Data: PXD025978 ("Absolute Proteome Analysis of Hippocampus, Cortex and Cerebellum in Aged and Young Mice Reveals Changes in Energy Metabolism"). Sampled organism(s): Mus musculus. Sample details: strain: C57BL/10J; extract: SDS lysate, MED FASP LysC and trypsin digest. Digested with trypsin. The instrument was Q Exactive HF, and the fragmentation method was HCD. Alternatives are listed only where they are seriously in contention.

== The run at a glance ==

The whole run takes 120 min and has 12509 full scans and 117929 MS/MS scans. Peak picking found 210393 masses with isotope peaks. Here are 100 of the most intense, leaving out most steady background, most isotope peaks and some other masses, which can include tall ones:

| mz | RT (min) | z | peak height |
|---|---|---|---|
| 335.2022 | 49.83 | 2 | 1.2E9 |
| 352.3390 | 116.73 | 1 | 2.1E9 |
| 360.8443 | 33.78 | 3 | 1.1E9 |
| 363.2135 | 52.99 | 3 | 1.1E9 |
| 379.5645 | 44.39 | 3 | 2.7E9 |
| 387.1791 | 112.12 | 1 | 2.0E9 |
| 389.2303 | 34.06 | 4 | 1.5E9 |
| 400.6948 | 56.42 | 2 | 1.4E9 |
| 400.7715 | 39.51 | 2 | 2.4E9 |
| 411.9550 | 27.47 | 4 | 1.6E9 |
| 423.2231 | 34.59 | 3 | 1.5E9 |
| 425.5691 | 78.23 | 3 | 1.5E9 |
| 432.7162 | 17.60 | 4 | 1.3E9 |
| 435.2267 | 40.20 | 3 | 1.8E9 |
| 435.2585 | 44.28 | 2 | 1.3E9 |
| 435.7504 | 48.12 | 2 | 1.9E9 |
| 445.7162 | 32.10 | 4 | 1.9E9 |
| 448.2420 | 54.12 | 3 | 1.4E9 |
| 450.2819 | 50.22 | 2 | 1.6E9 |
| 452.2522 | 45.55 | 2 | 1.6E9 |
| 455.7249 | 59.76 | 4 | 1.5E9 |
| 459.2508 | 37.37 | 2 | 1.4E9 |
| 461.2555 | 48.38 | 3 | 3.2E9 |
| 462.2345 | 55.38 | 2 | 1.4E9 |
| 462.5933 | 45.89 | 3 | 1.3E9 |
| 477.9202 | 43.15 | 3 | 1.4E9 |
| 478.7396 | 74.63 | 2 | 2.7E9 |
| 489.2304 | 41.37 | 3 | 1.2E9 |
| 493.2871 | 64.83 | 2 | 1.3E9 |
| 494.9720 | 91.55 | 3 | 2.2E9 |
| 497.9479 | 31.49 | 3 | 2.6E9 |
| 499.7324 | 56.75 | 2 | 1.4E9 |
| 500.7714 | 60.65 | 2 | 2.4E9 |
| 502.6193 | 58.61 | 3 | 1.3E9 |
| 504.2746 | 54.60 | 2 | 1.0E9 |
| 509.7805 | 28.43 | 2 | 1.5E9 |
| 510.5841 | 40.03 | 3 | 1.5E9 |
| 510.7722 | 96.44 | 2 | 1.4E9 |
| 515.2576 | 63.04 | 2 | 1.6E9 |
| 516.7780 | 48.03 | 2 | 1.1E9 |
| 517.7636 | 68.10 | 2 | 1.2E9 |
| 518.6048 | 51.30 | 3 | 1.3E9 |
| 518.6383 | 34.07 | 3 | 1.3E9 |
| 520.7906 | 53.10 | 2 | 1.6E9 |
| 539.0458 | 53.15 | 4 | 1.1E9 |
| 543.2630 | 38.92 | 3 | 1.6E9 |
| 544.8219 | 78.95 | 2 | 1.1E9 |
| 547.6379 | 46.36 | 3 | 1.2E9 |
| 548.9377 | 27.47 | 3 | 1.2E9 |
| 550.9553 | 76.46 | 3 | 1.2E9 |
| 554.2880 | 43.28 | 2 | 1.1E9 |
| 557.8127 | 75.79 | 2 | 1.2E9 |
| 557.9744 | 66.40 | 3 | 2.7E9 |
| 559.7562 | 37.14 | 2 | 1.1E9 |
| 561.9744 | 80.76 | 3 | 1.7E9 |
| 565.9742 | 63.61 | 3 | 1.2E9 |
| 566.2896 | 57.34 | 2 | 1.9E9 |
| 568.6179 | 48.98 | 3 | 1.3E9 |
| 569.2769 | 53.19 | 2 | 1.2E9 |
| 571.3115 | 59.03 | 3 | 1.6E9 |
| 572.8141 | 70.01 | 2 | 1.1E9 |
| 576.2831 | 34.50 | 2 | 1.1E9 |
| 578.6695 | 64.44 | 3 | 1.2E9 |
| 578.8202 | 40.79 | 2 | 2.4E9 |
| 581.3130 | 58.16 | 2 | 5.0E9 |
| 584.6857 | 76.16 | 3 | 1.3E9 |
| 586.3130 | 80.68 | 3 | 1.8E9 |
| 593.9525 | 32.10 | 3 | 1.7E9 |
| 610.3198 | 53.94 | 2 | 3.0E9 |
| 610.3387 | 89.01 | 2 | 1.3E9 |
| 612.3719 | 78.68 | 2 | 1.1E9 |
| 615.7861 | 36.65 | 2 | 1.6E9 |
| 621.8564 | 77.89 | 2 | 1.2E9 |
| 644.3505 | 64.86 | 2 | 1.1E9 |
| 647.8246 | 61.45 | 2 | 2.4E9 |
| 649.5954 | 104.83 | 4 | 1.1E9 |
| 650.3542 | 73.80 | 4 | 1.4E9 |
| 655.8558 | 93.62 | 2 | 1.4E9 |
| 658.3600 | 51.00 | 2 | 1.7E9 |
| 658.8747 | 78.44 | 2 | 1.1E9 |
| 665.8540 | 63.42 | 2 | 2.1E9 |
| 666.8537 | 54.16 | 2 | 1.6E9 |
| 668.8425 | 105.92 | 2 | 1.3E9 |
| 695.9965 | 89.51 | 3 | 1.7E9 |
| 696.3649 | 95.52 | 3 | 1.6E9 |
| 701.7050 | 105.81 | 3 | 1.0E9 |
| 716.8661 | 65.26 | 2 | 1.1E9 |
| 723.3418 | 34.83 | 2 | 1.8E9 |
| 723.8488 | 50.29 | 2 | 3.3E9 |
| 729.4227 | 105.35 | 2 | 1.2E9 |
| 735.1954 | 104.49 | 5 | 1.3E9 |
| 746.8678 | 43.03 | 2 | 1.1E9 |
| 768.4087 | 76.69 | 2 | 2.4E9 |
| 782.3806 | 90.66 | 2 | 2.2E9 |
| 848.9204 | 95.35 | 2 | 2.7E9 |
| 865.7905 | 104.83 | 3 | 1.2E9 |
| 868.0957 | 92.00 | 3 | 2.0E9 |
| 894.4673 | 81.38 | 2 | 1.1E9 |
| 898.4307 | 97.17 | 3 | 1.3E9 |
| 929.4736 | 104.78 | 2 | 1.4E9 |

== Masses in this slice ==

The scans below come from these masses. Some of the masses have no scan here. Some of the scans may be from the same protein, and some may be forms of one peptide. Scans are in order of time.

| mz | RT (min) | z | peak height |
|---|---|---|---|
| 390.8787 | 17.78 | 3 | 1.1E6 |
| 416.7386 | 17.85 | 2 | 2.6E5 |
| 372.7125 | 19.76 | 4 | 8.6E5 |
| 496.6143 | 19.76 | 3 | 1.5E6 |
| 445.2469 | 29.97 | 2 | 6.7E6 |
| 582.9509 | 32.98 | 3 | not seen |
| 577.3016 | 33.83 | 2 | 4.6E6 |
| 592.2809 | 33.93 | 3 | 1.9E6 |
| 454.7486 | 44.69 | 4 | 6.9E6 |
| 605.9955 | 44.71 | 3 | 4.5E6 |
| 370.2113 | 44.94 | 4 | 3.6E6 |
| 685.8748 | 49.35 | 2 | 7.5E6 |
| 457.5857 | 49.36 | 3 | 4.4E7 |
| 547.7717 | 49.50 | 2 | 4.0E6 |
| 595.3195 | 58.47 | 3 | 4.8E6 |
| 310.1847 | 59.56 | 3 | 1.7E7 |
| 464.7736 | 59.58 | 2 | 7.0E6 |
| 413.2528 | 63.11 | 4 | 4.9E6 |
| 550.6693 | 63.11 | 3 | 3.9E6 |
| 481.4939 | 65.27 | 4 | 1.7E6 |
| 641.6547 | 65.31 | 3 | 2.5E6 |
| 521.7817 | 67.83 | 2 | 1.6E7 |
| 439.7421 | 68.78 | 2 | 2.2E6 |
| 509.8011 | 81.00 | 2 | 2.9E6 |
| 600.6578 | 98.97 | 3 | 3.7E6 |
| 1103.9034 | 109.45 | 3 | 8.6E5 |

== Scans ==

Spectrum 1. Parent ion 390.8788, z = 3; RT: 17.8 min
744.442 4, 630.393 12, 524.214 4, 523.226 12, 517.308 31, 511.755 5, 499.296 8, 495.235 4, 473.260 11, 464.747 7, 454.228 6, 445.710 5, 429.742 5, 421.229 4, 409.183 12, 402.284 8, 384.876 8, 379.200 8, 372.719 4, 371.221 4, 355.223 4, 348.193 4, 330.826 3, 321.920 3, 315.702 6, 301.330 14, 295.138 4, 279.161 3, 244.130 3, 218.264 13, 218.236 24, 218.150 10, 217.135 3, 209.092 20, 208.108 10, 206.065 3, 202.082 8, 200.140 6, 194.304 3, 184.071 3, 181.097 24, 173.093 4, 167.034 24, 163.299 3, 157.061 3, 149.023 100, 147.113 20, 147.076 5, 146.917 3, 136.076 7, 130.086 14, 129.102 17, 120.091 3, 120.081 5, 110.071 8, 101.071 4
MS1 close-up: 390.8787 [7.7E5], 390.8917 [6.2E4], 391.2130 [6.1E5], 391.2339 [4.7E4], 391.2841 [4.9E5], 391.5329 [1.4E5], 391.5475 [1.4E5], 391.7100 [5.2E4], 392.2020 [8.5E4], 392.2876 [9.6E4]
Explained peaks:
- y4, 517.308
- y1, 147.113
- b2-NH3, 209.092
- y1-H2O, 129.102
- y1-NH3, 130.086
- b5-H2O, 523.226
- b4-H2O, 409.183
- y5, 630.393
- y8++, 473.260
- b2-H2O, 208.108
- y4-H2O, 499.296
- y3, 402.284
- parent-H2O+++, 384.876
- y8-NH3++, 464.747
- y5++, 315.702
- b8-H2O++, 454.228
- y7++, 429.742
- y7-NH3++, 421.229
- b5-NH3, 524.214
- b3-H2O, 295.138
- y9+++, 348.193
- y6, 744.442
- y6++, 372.719
- a1, 101.071
Proposed peptide: QPSNNLDRVK (secure)
Source protein: Protein kinase C (Prkca, Q4VA93)

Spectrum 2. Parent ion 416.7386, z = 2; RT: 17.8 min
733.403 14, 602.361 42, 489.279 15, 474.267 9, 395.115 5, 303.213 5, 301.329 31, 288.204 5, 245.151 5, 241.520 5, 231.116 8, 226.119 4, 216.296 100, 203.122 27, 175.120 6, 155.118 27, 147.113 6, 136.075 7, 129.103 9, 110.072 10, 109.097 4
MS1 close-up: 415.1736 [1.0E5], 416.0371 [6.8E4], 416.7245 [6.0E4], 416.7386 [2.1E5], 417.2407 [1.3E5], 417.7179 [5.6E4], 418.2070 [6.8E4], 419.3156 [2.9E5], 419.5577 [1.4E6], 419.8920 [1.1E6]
Explained peaks:
- y5, 602.361
- a2, 203.122
- y4, 489.279
- y6, 733.403
- y1-H2O, 129.103
- b2, 231.116
- y1, 147.113
- y2, 303.213
Proposed peptide: VMLADRK (secure)
Source protein: Protein kinase C (Prkca, Q4VA93)

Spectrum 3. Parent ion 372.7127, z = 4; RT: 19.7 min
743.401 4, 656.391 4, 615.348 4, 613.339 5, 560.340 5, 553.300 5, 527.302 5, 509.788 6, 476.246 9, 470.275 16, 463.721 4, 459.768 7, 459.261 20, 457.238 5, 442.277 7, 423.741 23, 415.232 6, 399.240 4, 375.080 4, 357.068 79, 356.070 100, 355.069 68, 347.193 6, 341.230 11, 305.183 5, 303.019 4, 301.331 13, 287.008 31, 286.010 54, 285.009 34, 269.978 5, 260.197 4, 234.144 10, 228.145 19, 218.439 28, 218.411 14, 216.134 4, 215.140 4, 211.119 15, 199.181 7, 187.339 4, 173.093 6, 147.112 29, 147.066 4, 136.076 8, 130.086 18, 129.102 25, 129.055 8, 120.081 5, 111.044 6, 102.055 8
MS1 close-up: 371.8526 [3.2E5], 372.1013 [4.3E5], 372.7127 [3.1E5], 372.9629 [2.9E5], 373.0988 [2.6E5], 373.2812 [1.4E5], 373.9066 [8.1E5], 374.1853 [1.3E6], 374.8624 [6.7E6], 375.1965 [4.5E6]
Explained peaks:
- y1, 147.112
- y1-H2O, 129.102
- y8++, 423.741
- y9++, 459.261
- b2, 228.145
- y1-NH3, 130.086
- b4, 470.275
- b2-NH3, 211.119
- b3, 341.230
- y2, 234.144
- imm(E), 102.055
- a4, 442.277
- y10++, 509.788
- y4-H2O, 415.232
- y3, 305.183
- b5-H2O, 553.300
- y2-H2O, 216.134
Proposed peptide: ARLETAVRASQASK (secure)
Source protein: HEAT repeat-containing protein 5B (Heatr5b, Q8C547)

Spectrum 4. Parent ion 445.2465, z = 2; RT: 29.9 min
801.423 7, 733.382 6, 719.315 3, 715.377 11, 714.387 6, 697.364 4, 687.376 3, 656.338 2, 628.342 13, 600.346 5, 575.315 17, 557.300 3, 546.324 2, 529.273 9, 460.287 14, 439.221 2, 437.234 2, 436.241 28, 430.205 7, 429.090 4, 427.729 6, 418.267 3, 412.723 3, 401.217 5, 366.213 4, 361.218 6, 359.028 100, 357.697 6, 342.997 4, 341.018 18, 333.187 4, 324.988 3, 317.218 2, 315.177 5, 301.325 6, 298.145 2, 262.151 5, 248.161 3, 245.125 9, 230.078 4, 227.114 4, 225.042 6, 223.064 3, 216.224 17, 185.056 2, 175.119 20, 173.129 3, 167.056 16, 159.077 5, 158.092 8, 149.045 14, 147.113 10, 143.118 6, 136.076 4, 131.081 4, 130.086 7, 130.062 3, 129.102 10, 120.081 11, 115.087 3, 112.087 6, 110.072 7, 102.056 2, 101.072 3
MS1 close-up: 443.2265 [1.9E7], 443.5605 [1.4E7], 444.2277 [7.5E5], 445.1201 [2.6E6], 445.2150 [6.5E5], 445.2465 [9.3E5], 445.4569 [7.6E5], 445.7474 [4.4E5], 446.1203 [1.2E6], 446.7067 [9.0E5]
Explained peaks:
- parent-H2O++, 436.241
- y1, 175.119
- y5, 575.315
- y4, 460.287
- b6, 628.342
- b7, 715.377
- b5, 529.273
- y2-NH3, 245.125
- y1-NH3, 158.092
- b4, 430.205
- y3, 361.218
- imm(R-NH3), 112.087
- y6-NH3, 714.387
- y6-NH3++, 357.697
- a6, 600.346
- b2, 159.077
- y2, 262.151
- b3, 315.177
- a2, 131.081
- b7-H2O, 697.364
- y6++, 366.213
- a7, 687.376
- y5-H2O, 557.300
Proposed peptide: SARDVVSR (secure)
Source protein: HEAT repeat-containing protein 5B (Heatr5b, Q8C547)

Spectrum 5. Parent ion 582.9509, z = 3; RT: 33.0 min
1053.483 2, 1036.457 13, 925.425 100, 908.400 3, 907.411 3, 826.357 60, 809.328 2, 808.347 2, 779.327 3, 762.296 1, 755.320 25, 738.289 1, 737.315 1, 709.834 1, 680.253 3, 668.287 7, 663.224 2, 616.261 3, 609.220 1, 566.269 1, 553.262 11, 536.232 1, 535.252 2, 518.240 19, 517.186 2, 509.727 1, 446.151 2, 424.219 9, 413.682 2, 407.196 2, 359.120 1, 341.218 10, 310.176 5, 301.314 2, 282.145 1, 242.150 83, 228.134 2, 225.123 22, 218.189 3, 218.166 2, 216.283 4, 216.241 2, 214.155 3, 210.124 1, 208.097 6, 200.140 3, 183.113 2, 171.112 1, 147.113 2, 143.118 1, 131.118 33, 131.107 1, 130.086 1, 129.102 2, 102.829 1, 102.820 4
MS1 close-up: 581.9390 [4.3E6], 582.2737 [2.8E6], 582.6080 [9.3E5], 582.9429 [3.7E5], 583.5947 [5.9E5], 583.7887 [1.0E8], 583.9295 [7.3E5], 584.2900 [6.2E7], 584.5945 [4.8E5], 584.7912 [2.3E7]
Explained peaks: no ion series assigned
Proposed peptide: not identified
Several fragments fit a peptide of similar m/z: LQVASDENYK/2 at m/z 583.79, with y1 147.113, b2 242.150, y2 310.176, b3 341.218, y3 424.219, y4 553.262, y5 668.287, y6 755.320, y7 826.357, y8 925.425, y9 1053.483

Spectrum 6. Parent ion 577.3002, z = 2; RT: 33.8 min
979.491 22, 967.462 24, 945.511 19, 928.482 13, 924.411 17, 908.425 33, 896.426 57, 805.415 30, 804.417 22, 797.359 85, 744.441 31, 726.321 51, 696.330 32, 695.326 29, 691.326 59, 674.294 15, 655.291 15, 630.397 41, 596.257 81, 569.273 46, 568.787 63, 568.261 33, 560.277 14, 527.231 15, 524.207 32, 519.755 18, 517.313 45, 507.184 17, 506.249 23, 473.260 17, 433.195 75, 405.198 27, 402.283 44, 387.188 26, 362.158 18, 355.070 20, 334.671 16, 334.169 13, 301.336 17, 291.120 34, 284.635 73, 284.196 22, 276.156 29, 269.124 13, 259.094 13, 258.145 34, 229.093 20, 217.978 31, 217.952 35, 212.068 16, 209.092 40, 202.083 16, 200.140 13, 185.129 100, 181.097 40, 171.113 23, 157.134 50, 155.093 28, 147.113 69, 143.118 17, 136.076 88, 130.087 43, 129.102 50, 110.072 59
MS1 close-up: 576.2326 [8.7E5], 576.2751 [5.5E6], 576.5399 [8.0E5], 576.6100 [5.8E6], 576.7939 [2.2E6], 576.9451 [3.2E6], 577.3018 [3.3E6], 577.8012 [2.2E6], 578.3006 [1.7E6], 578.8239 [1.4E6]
Relative to scan 1, the neutral mass is about 17.03 Da lighter. Shared peaks include that scan's y1, y3, y4, y5, y6 and y8++.
Explained peaks:
- y1, 147.113
- parent-NH3++, 568.787
- y1-H2O, 129.102
- y4, 517.313
- y3, 402.283
- y1-NH3, 130.087
- y5, 630.397
- b2, 209.092
- a2, 181.097
- b8, 908.425
- b5, 524.207
- y6, 744.441
- y8, 945.511
- b5-NH3, 507.184
- y8++, 473.260
- y8-NH3, 928.482
Proposed peptide: [-17.0265]-QPSNNLDRVK (secure)
Source protein: Protein kinase C (Prkca, Q4VA93)

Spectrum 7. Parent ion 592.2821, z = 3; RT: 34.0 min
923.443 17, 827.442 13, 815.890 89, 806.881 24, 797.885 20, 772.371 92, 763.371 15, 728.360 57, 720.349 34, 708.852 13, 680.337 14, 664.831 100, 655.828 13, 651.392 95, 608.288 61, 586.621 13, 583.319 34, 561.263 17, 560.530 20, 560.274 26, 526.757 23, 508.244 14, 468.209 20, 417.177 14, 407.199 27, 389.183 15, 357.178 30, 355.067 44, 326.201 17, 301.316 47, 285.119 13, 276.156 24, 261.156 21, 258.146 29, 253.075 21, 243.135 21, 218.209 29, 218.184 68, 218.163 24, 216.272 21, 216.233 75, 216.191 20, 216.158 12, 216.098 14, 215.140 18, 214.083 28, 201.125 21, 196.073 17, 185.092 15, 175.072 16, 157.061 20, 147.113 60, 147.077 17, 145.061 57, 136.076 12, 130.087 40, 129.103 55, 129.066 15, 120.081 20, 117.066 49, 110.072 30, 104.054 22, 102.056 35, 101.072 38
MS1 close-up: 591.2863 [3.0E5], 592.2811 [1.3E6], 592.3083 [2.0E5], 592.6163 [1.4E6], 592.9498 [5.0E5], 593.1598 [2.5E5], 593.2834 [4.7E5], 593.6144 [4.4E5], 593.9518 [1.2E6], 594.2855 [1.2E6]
Explained peaks:
- y11++, 664.831
- y13++, 772.371
- y14++, 815.890
- y10++, 608.288
- y1, 147.113
- b2, 145.061
- y1-H2O, 129.103
- a2, 117.066
- y1-NH3, 130.087
- imm(Q), 101.072
- imm(E), 102.056
- y12-NH3++, 720.349
- y2-H2O, 258.146
- b3-H2O, 214.083
- y3, 407.199
- b6, 560.274
- y14-H2O++, 806.881
- y2, 276.156
- y9++, 526.757
- imm(M), 104.054
- internal SS-H2O, 157.061
- internal SS-CO, 147.077
- internal SS, 175.072
- y3-H2O, 389.183
- y13-H2O++, 763.371
- y6, 680.337
- y4, 508.244
- internal SQ, 216.098
- y11-H2O++, 655.828
- imm(Y), 136.076
Proposed peptide: GSSSQLYRESATTMEK (secure)
Source protein: HEAT repeat-containing protein 5B (Heatr5b, Q8C547)

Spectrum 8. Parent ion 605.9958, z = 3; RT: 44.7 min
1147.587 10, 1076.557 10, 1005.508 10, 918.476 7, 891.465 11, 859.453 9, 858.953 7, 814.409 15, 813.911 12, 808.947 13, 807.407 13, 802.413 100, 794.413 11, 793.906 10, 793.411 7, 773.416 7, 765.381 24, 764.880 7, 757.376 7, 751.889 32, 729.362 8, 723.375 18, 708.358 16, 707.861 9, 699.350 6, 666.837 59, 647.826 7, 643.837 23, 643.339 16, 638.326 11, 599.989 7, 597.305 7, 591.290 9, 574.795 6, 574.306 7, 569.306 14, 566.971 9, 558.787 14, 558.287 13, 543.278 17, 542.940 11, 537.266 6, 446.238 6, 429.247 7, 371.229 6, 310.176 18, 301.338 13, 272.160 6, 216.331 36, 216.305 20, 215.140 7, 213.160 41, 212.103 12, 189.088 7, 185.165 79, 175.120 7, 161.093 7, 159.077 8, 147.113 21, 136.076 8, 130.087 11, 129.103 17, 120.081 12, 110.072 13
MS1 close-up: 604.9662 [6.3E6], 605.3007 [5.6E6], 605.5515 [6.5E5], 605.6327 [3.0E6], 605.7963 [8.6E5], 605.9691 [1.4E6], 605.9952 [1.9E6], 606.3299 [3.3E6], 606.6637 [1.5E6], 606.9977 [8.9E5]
Explained peaks:
- y16++, 802.413
- a2, 185.165
- y13++, 666.837
- b2, 213.160
- y15++, 751.889
- y1, 147.113
- y14++, 723.375
- y2, 310.176
- y1-H2O, 129.103
- imm(H), 110.072
- y1-NH3, 130.087
- y12++, 638.326
- y16-NH3++ isotope, 794.413
- y9, 1076.557
- y8, 1005.508
- y10, 1147.587
- y16-NH3++, 793.906
- y17++ isotope, 859.453
- imm(Y), 136.076
- internal TG, 159.077
- internal LT, 215.140
- parent-H2O+++, 599.989
- y16-H2O++, 793.411
- y17++, 858.953
- y7, 918.476
- b4, 371.229
- internal LTG, 272.160
Proposed peptide: VLTGLGGAAASSHRDIYK (secure)
Source protein: HEAT repeat-containing protein 5B (Heatr5b, Q8C547)

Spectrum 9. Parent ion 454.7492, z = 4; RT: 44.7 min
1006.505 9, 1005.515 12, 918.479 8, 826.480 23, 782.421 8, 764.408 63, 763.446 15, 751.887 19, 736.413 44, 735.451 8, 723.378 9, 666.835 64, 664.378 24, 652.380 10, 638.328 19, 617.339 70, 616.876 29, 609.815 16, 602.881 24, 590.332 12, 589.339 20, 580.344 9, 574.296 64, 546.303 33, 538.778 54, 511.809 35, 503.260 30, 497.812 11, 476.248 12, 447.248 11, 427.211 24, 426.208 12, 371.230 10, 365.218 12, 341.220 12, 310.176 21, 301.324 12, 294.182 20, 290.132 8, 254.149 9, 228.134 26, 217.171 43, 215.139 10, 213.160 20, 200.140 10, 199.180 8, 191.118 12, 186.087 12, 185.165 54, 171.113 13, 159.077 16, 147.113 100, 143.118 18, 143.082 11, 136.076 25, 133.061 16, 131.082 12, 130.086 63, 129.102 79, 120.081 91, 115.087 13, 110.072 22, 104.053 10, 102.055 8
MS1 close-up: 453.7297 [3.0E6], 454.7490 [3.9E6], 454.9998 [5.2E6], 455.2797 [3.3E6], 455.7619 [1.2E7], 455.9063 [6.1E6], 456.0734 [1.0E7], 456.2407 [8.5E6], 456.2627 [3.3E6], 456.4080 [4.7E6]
Same neutral mass as scan 8, at another charge and at about the same time. The peaks in common include that scan's y1, y2, y7, y8, y12++, y13++, y14++ and y15++.
Explained peaks:
- y1, 147.113
- y1-H2O, 129.102
- y13++, 666.835
- y10++, 574.296
- y1-NH3, 130.086
- y9++, 538.778
- a2, 185.165
- y8++, 503.260
- internal GLG, 228.134
- imm(Y), 136.076
- imm(H), 110.072
- y2, 310.176
- b2, 213.160
- y12++, 638.328
- y15++, 751.887
- y11++, 609.815
- y8, 1005.515
- internal GGA, 186.087
- b4, 371.230
- y14++, 723.378
- b7-H2O, 580.344
- y7, 918.479
Proposed peptide: VLTGLGGAAASSHRDIYK (secure)
Source protein: HEAT repeat-containing protein 5B (Heatr5b, Q8C547)

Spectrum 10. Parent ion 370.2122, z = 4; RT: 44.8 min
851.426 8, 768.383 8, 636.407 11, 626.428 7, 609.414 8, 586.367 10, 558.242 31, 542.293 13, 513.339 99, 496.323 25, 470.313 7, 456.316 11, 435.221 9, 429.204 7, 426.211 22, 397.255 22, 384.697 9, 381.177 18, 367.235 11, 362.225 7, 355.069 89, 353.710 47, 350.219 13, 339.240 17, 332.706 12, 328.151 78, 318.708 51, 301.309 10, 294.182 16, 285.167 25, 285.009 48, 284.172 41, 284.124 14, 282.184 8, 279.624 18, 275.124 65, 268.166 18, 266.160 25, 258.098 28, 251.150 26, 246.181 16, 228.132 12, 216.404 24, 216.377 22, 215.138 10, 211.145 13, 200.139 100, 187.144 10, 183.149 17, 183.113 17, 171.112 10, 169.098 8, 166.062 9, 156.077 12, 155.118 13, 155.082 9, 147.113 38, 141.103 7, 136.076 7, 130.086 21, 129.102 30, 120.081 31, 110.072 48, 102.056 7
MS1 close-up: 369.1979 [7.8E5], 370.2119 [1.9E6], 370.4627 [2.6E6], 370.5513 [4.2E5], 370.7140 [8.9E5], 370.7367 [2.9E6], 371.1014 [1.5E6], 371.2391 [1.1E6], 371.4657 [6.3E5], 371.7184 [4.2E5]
Explained peaks:
- b6++, 328.151
- b2, 275.124
- imm(H), 110.072
- y2, 284.172
- y1, 147.113
- b5, 558.242
- y1-H2O, 129.102
- y2-H2O, 266.160
- y4, 496.323
- b8-H2O++, 426.211
- y3, 397.255
- y1-NH3, 130.086
- internal PGEP, 381.177
- b5++, 279.624
- internal PGE, 284.124
- internal VIH, 350.219
- b7++, 384.697
- b8++, 435.221
- b7, 768.383
- y5, 609.414
- b8-H2O, 851.426
- imm(E), 102.056
- b4, 429.204
Proposed peptide: HHPGEPLTLVIHK (secure)
Source protein: Plexin-D1 (Plxnd1, Q3UH93)

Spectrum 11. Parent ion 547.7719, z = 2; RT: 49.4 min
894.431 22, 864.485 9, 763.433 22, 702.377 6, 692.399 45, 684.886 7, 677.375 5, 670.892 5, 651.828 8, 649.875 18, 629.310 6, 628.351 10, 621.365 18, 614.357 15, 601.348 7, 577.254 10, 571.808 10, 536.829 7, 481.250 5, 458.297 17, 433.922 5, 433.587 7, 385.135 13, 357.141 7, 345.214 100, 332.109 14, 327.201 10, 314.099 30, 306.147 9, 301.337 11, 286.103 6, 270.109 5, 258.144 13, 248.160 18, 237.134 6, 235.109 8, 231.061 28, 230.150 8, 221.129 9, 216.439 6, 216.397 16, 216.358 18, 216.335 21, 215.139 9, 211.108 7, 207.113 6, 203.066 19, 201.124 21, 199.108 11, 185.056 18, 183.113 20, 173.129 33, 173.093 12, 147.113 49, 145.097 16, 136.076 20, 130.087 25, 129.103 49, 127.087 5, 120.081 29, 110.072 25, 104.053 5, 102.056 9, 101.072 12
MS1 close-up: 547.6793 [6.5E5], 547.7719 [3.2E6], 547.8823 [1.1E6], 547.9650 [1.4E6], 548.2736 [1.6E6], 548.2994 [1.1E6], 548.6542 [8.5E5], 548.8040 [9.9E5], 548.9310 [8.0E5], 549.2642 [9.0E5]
Explained peaks:
- y3, 345.214
- y1-H2O, 129.103
- y1, 147.113
- y6, 692.399
- b3-H2O, 314.099
- b2, 231.061
- y1-NH3, 130.087
- y7, 763.433
- imm(Y), 136.076
- a2, 203.066
- y5, 621.365
- y2, 248.160
- y4, 458.297
- internal TA-CO, 145.097
- b3, 332.109
- b4-H2O, 385.135
- internal TA, 173.093
- internal PT, 199.108
- y3-H2O, 327.201
- y8, 864.485
- internal AAY, 306.147
- y2-H2O, 230.150
- internal AY, 235.109
- internal AY-CO, 207.113
- y9-H2O++, 481.250
Proposed peptide: DDTAAYLPTK (secure)
Source protein: HEAT repeat-containing protein 5B (Heatr5b, Q8C547)

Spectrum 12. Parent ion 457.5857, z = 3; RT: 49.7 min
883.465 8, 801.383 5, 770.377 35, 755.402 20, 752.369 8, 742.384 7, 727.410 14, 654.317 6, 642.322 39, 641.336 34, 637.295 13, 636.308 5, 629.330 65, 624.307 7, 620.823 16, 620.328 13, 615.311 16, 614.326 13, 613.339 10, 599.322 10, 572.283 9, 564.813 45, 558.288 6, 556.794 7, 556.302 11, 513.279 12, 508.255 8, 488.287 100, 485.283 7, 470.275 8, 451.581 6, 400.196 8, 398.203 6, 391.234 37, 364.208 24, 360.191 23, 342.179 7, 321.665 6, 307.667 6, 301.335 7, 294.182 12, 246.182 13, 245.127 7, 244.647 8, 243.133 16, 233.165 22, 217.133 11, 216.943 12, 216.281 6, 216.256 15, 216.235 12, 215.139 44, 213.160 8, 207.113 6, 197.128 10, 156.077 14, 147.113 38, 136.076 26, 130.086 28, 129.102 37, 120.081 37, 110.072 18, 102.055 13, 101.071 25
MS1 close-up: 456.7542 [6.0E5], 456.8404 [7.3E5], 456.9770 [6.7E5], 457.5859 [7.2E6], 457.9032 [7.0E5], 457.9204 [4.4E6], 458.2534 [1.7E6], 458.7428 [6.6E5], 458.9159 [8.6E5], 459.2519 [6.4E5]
Explained peaks:
- y4, 488.287
- y10++, 629.330
- y9++, 564.813
- a2, 215.139
- b5, 642.322
- y1, 147.113
- y3, 391.234
- imm(F), 120.081
- y1-H2O, 129.102
- y1-NH3, 130.086
- imm(Q), 101.071
- b6, 755.402
- b2, 243.133
- y10-NH3++, 620.823
- a6, 727.410
- a5, 614.326
- y10-H2O++, 620.328
- imm(E), 102.055
- b4, 513.279
- y2, 294.182
- y9-NH3++, 556.302
- internal PF-CO, 217.133
- y5-NH3, 599.322
- y4-H2O, 470.275
- internal ENR, 400.196
- b7, 883.465
- y4++, 244.647
- internal PF, 245.127
- b5-H2O, 624.307
- internal PPF, 342.179
- a4, 485.283
- b5++, 321.665
- parent-H2O+++, 451.581
Proposed peptide: LENREIQPPFK (secure)
Source protein: Protein kinase C (Prkca, Q4VA93)

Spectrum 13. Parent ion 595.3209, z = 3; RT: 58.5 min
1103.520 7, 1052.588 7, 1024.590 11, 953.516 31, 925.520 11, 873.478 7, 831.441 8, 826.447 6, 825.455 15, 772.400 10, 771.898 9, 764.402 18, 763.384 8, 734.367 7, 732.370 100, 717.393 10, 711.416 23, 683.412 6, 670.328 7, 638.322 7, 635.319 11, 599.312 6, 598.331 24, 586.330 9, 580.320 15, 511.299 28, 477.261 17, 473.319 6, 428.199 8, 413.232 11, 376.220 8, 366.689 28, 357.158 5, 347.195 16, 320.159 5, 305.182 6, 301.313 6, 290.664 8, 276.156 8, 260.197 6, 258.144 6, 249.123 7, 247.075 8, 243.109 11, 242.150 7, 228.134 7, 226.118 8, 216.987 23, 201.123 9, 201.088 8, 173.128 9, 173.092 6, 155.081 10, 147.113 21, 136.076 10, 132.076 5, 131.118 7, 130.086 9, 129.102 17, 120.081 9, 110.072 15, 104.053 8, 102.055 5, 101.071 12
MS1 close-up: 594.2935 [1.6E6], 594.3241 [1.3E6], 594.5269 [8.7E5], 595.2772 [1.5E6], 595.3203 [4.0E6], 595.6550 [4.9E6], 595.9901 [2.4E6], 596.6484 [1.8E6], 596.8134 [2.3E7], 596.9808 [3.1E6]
Explained peaks:
- y8, 732.370
- b9, 953.516
- b5, 511.299
- y8++, 366.689
- b6, 598.331
- b7, 711.416
- y1, 147.113
- b9++, 477.261
- y1-H2O, 129.102
- b8, 825.455
- b6-H2O, 580.320
- imm(Q), 101.071
- internal NQ, 243.109
- a9, 925.520
- a10, 1024.590
- b8++, 413.232
- y7, 635.319
- internal PG, 155.081
- y1-NH3, 130.086
- y2-NH3, 201.123
- imm(M), 104.053
- internal PGAMA, 428.199
- y9, 831.441
- internal PGA, 226.118
- b6-H2O++, 290.664
- y4, 376.220
- b10, 1052.588
- internal LN, 228.134
- y3, 305.182
- internal AVS, 258.144
- internal PGAM, 357.158
Proposed peptide: RSPAVSLNQVPGAMASAK (secure)
Source protein: HEAT repeat-containing protein 5B (Heatr5b, Q8C547)

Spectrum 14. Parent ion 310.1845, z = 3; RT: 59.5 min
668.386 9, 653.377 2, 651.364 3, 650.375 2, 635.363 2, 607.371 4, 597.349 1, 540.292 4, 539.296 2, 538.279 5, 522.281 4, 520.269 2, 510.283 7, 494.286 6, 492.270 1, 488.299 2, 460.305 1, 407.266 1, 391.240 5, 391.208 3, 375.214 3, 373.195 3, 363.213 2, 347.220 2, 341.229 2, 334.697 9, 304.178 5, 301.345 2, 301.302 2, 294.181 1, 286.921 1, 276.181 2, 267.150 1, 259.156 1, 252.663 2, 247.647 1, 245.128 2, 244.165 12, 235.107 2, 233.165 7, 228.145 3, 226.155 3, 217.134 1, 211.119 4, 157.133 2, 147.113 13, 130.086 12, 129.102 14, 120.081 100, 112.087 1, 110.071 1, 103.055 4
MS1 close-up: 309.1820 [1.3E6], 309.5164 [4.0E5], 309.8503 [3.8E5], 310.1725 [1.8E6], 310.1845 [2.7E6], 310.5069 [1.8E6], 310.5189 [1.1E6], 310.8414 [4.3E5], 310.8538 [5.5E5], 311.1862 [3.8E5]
Explained peaks:
- imm(F), 120.081
- y1-H2O, 129.102
- y1, 147.113
- y1-NH3, 130.086
- y5++, 334.697
- y5, 668.386
- a2, 233.165
- y6++, 391.240
- parent-H2O+++, 304.178
- internal ARFF, 522.281
- a5, 607.371
- internal ARF, 375.214
- y5-NH3, 651.364
- internal AR, 228.145
- b5, 635.363
- internal IAR, 341.229
- b4, 488.299
- y4, 597.349
- y2, 294.181
- imm(R-NH3), 112.087
- a4, 460.305
Proposed peptide: FIARFFK (secure)
Source protein: Protein kinase C (Prkca, Q4VA93)

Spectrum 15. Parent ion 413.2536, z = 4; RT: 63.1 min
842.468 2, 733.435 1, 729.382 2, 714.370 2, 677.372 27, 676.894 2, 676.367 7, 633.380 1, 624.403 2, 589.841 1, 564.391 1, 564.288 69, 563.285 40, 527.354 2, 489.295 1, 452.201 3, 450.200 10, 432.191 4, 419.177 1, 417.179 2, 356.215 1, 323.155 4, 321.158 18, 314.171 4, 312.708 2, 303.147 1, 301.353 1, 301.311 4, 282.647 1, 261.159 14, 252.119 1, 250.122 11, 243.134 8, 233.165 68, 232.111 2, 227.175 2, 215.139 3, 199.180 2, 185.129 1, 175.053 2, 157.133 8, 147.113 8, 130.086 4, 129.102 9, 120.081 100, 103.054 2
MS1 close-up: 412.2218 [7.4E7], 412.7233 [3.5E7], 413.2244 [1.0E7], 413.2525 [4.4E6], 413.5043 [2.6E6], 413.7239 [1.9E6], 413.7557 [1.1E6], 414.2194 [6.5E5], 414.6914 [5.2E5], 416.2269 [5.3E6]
Explained peaks:
- y1-H2O, 129.102
- a2, 157.133
- y1, 147.113
- y1-NH3, 130.086
- y6, 624.403
- y5, 527.354
- y12++, 676.894
- y6++, 312.708
- y13+++, 489.295
- b2, 185.129
- y13++, 733.435
- y11++, 633.380
Proposed peptide: AILSIREDKPPLAVK (probable)
Source protein: Plexin-D1 (Plxnd1, Q3UH93)

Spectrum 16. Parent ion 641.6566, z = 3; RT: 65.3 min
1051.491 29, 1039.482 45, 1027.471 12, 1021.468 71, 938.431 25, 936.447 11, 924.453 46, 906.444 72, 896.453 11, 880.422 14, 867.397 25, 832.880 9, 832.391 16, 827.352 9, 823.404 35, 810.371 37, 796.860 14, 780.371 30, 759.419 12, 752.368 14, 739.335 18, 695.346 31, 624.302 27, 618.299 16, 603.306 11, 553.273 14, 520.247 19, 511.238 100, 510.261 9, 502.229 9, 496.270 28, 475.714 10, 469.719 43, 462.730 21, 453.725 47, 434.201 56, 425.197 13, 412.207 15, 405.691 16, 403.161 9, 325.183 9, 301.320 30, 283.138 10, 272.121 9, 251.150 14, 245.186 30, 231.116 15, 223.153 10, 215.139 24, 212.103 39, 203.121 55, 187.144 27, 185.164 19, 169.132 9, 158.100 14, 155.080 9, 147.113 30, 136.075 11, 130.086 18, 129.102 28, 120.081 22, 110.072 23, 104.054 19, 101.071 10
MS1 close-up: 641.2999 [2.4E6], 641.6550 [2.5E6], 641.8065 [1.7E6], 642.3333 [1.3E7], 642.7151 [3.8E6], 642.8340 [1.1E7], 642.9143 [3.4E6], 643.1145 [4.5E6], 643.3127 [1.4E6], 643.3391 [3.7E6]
Explained peaks:
- y1, 147.113
- y1-H2O, 129.102
- imm(H), 110.072
- y1-NH3, 130.086
- b11++, 618.299
- b15++, 832.391
- b14++, 796.860
- b16-NH3++, 880.422
- y7, 759.419
- b9, 1027.471
- y16+++, 603.306
- imm(Q), 101.071
- b7, 827.352
Proposed peptide: DERSPQNLSHAVEEALK (probable)
Source protein: Symplekin (Sympk, Q80X82)

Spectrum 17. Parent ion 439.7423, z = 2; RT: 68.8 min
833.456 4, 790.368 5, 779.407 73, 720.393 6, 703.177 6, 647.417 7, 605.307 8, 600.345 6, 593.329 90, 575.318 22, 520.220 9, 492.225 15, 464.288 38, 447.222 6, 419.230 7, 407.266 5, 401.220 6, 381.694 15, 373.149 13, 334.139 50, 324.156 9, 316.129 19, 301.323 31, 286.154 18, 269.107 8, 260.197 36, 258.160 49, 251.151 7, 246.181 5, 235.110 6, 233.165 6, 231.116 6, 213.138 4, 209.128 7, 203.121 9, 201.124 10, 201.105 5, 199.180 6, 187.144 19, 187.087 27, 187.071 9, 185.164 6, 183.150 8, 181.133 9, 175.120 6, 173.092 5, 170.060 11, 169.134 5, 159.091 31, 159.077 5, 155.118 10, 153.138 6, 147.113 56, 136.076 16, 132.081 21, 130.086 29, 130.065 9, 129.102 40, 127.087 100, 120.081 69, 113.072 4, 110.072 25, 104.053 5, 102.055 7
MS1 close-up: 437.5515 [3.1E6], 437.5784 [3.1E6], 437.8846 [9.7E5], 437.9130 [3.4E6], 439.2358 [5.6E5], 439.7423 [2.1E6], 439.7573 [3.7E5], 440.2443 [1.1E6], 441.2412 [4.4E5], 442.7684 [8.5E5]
Explained peaks:
- y5, 593.329
- y6, 779.407
- imm(F), 120.081
- y1, 147.113
- internal EGF, 334.139
- a2, 258.160
- y1-H2O, 129.102
- y4, 464.288
- y2, 260.197
- imm(W), 159.091
- y1-NH3, 130.086
- y5-H2O, 575.318
- internal WE, 316.129
- b2, 286.154
- y6-NH3++, 381.694
- internal WEG, 373.149
- internal WEGF, 520.220
- internal EG, 187.071
- imm(E), 102.055
- internal EGFI, 447.222
- internal EG-CO, 159.077
- y3, 407.266
Proposed peptide: VWEGFIK (secure)
Source protein: Symplekin (Sympk, Q80X82)

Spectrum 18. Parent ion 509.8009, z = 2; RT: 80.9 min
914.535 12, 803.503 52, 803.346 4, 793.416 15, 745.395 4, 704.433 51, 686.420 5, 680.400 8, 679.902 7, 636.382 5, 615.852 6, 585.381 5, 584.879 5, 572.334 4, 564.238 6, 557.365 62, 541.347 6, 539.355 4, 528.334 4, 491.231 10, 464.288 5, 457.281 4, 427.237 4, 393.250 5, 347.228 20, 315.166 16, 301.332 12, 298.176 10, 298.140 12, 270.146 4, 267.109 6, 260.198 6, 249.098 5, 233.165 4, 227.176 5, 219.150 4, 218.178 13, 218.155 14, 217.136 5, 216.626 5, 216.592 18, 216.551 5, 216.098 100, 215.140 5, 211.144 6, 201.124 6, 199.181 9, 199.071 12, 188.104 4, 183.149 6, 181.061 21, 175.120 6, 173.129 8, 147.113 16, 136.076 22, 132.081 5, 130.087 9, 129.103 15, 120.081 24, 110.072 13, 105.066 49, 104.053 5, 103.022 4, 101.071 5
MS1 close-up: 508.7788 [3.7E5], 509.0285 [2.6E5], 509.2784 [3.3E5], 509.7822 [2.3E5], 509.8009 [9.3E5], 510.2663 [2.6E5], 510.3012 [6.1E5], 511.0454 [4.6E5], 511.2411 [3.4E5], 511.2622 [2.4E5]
Explained peaks:
- b2, 216.098
- y5, 557.365
- y7, 803.503
- y6, 704.433
- imm(F), 120.081
- y3, 347.228
- b3, 315.166
- y1, 147.113
- y1-H2O, 129.103
- b2-NH3, 199.071
- b3-NH3, 298.140
- y8-NH3, 914.535
- internal PLS, 298.176
- y1-NH3, 130.087
- internal LS-CO, 173.129
- internal LS, 201.124
- internal PL, 211.144
- y2, 260.198
- internal PL-CO, 183.149
- imm(Q), 101.071
- y7-H2O++, 393.250
- y6-H2O, 686.420
- a2, 188.104
- y8-H2O++, 457.281
- y5-H2O, 539.355
Proposed peptide: SQVFPLSLK (secure)
Source protein: Plexin-D1 (Plxnd1, Q3UH93)

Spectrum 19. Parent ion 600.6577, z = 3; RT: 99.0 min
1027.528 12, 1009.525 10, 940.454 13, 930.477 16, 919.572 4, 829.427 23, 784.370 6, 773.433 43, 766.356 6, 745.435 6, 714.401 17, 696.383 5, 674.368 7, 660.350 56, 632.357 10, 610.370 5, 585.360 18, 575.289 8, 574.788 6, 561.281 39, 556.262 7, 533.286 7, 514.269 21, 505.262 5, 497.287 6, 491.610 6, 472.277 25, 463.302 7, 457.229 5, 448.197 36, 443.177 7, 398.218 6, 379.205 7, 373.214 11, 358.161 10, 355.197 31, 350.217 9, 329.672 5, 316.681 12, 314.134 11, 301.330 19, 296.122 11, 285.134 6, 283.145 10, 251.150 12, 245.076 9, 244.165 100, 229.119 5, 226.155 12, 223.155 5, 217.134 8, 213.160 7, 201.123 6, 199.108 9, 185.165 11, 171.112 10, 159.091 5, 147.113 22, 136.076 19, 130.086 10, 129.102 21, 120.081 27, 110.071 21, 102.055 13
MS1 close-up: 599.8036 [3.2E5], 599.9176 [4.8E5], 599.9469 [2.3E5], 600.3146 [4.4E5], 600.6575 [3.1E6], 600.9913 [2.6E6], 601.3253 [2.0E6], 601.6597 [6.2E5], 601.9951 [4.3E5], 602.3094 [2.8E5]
Explained peaks:
- y2, 244.165
- b5, 660.350
- b6, 773.433
- b4, 561.281
- b3, 448.197
- y3-H2O, 355.197
- imm(F), 120.081
- y4, 472.277
- y7, 829.427
- y1, 147.113
- y9++, 514.269
- imm(H), 110.071
- y1-H2O, 129.102
- imm(Y), 136.076
- y5, 585.360
- y6, 714.401
- y8, 930.477
- imm(E), 102.055
- internal HL, 251.150
- y9, 1027.528
- y2-H2O, 226.155
- internal PTD, 314.134
- internal PTD-H2O, 296.122
- internal LV-CO, 185.165
- internal PT-CO, 171.112
- y9-H2O, 1009.525
- y1-NH3, 130.086
- a2, 283.145
- internal DEL, 358.161
- a5, 632.357
- internal PT, 199.108
- internal DE, 245.076
- internal HLV, 350.217
- internal HLVL, 463.302
- internal LV, 213.160
- a4, 533.286
- internal PTDE, 443.177
- internal PTDEL, 556.262
- internal FHLV, 497.287
- internal FH, 285.134
- a6, 745.435
- internal FHL, 398.218
- internal VE-CO, 201.123
- internal HL-CO, 223.155
- y9-H2O++, 505.262
- internal VE, 229.119
- y8-NH3++, 457.229
Proposed peptide: YFHLVLPTDELVEPK (secure)
Source protein: Plexin-D1 (Plxnd1, Q3UH93)

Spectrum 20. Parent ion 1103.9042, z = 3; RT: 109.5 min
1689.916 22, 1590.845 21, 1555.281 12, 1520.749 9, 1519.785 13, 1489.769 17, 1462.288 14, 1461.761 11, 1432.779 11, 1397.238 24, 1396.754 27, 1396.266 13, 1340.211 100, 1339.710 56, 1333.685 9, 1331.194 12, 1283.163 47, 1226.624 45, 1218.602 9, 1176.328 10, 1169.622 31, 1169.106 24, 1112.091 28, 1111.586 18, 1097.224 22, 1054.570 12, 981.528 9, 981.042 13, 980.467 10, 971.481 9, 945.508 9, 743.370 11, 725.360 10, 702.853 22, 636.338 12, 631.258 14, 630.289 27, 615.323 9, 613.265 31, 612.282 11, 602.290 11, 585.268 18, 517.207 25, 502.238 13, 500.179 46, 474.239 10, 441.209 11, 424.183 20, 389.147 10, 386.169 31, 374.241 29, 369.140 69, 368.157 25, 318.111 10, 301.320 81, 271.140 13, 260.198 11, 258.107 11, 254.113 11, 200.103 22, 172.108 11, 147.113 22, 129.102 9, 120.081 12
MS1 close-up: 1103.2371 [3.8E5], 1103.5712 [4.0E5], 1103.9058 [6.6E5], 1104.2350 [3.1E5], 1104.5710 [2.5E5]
Explained peaks: no ion series assigned
Proposed peptide: unknown

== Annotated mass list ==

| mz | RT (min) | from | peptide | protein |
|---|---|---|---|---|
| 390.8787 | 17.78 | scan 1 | QPSNNLDRVK | Prkca |
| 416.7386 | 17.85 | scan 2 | VMLADRK | Prkca |
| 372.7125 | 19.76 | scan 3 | ARLETAVRASQASK | Heatr5b |
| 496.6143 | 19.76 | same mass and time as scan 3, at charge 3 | ARLETAVRASQASK | Heatr5b |
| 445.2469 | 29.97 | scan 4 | SARDVVSR | Heatr5b |
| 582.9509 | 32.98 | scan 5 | unlabelled | - |
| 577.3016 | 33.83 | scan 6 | [-17.0265]-QPSNNLDRVK | Prkca |
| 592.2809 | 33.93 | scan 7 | GSSSQLYRESATTMEK | Heatr5b |
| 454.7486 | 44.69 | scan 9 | VLTGLGGAAASSHRDIYK | Heatr5b |
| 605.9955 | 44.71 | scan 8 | VLTGLGGAAASSHRDIYK | Heatr5b |
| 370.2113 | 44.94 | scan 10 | HHPGEPLTLVIHK | Plxnd1 |
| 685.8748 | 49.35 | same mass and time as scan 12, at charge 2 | LENREIQPPFK | Prkca |
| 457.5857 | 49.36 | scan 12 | LENREIQPPFK | Prkca |
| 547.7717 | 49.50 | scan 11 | DDTAAYLPTK | Heatr5b |
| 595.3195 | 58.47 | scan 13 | RSPAVSLNQVPGAMASAK | Heatr5b |
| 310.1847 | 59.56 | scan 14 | FIARFFK | Prkca |
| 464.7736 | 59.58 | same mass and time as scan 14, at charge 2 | FIARFFK | Prkca |
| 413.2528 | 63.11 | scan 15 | AILSIREDKPPLAVK | Plxnd1 |
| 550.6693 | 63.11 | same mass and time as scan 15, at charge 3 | AILSIREDKPPLAVK | Plxnd1 |
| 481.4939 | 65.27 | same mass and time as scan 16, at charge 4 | DERSPQNLSHAVEEALK | Sympk |
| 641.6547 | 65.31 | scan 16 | DERSPQNLSHAVEEALK | Sympk |
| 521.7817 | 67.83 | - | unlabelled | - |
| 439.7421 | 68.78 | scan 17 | VWEGFIK | Sympk |
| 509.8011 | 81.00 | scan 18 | SQVFPLSLK | Plxnd1 |
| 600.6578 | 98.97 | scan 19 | YFHLVLPTDELVEPK | Plxnd1 |
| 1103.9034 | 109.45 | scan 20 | unlabelled | - |

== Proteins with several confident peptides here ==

- Scans 1, 2, 6, 12 and 14: 4 peptides of Protein kinase C (Prkca, Q4VA93). These scans cover residues 39-45, 326-335, 353-359 and 605-615 of its 672 residues.
- Scans 3, 4, 7, 8, 9, 11 and 13: 6 peptides of HEAT repeat-containing protein 5B (Heatr5b, Q8C547). These scans cover residues 103-112, 163-180, 902-909, 1404-1419, 1561-1578 and 2032-2045 of its 2070 residues.
- Scans 10, 15, 18 and 19: 4 peptides of Plexin-D1 (Plxnd1, Q3UH93). These scans cover residues 821-829, 1189-1201, 1673-1687 and 1724-1738 of its 1925 residues.
- Scans 16 and 17: 2 peptides of Symplekin (Sympk, Q80X82). These scans cover residues 1034-1040 and 1257-1273 of its 1288 residues.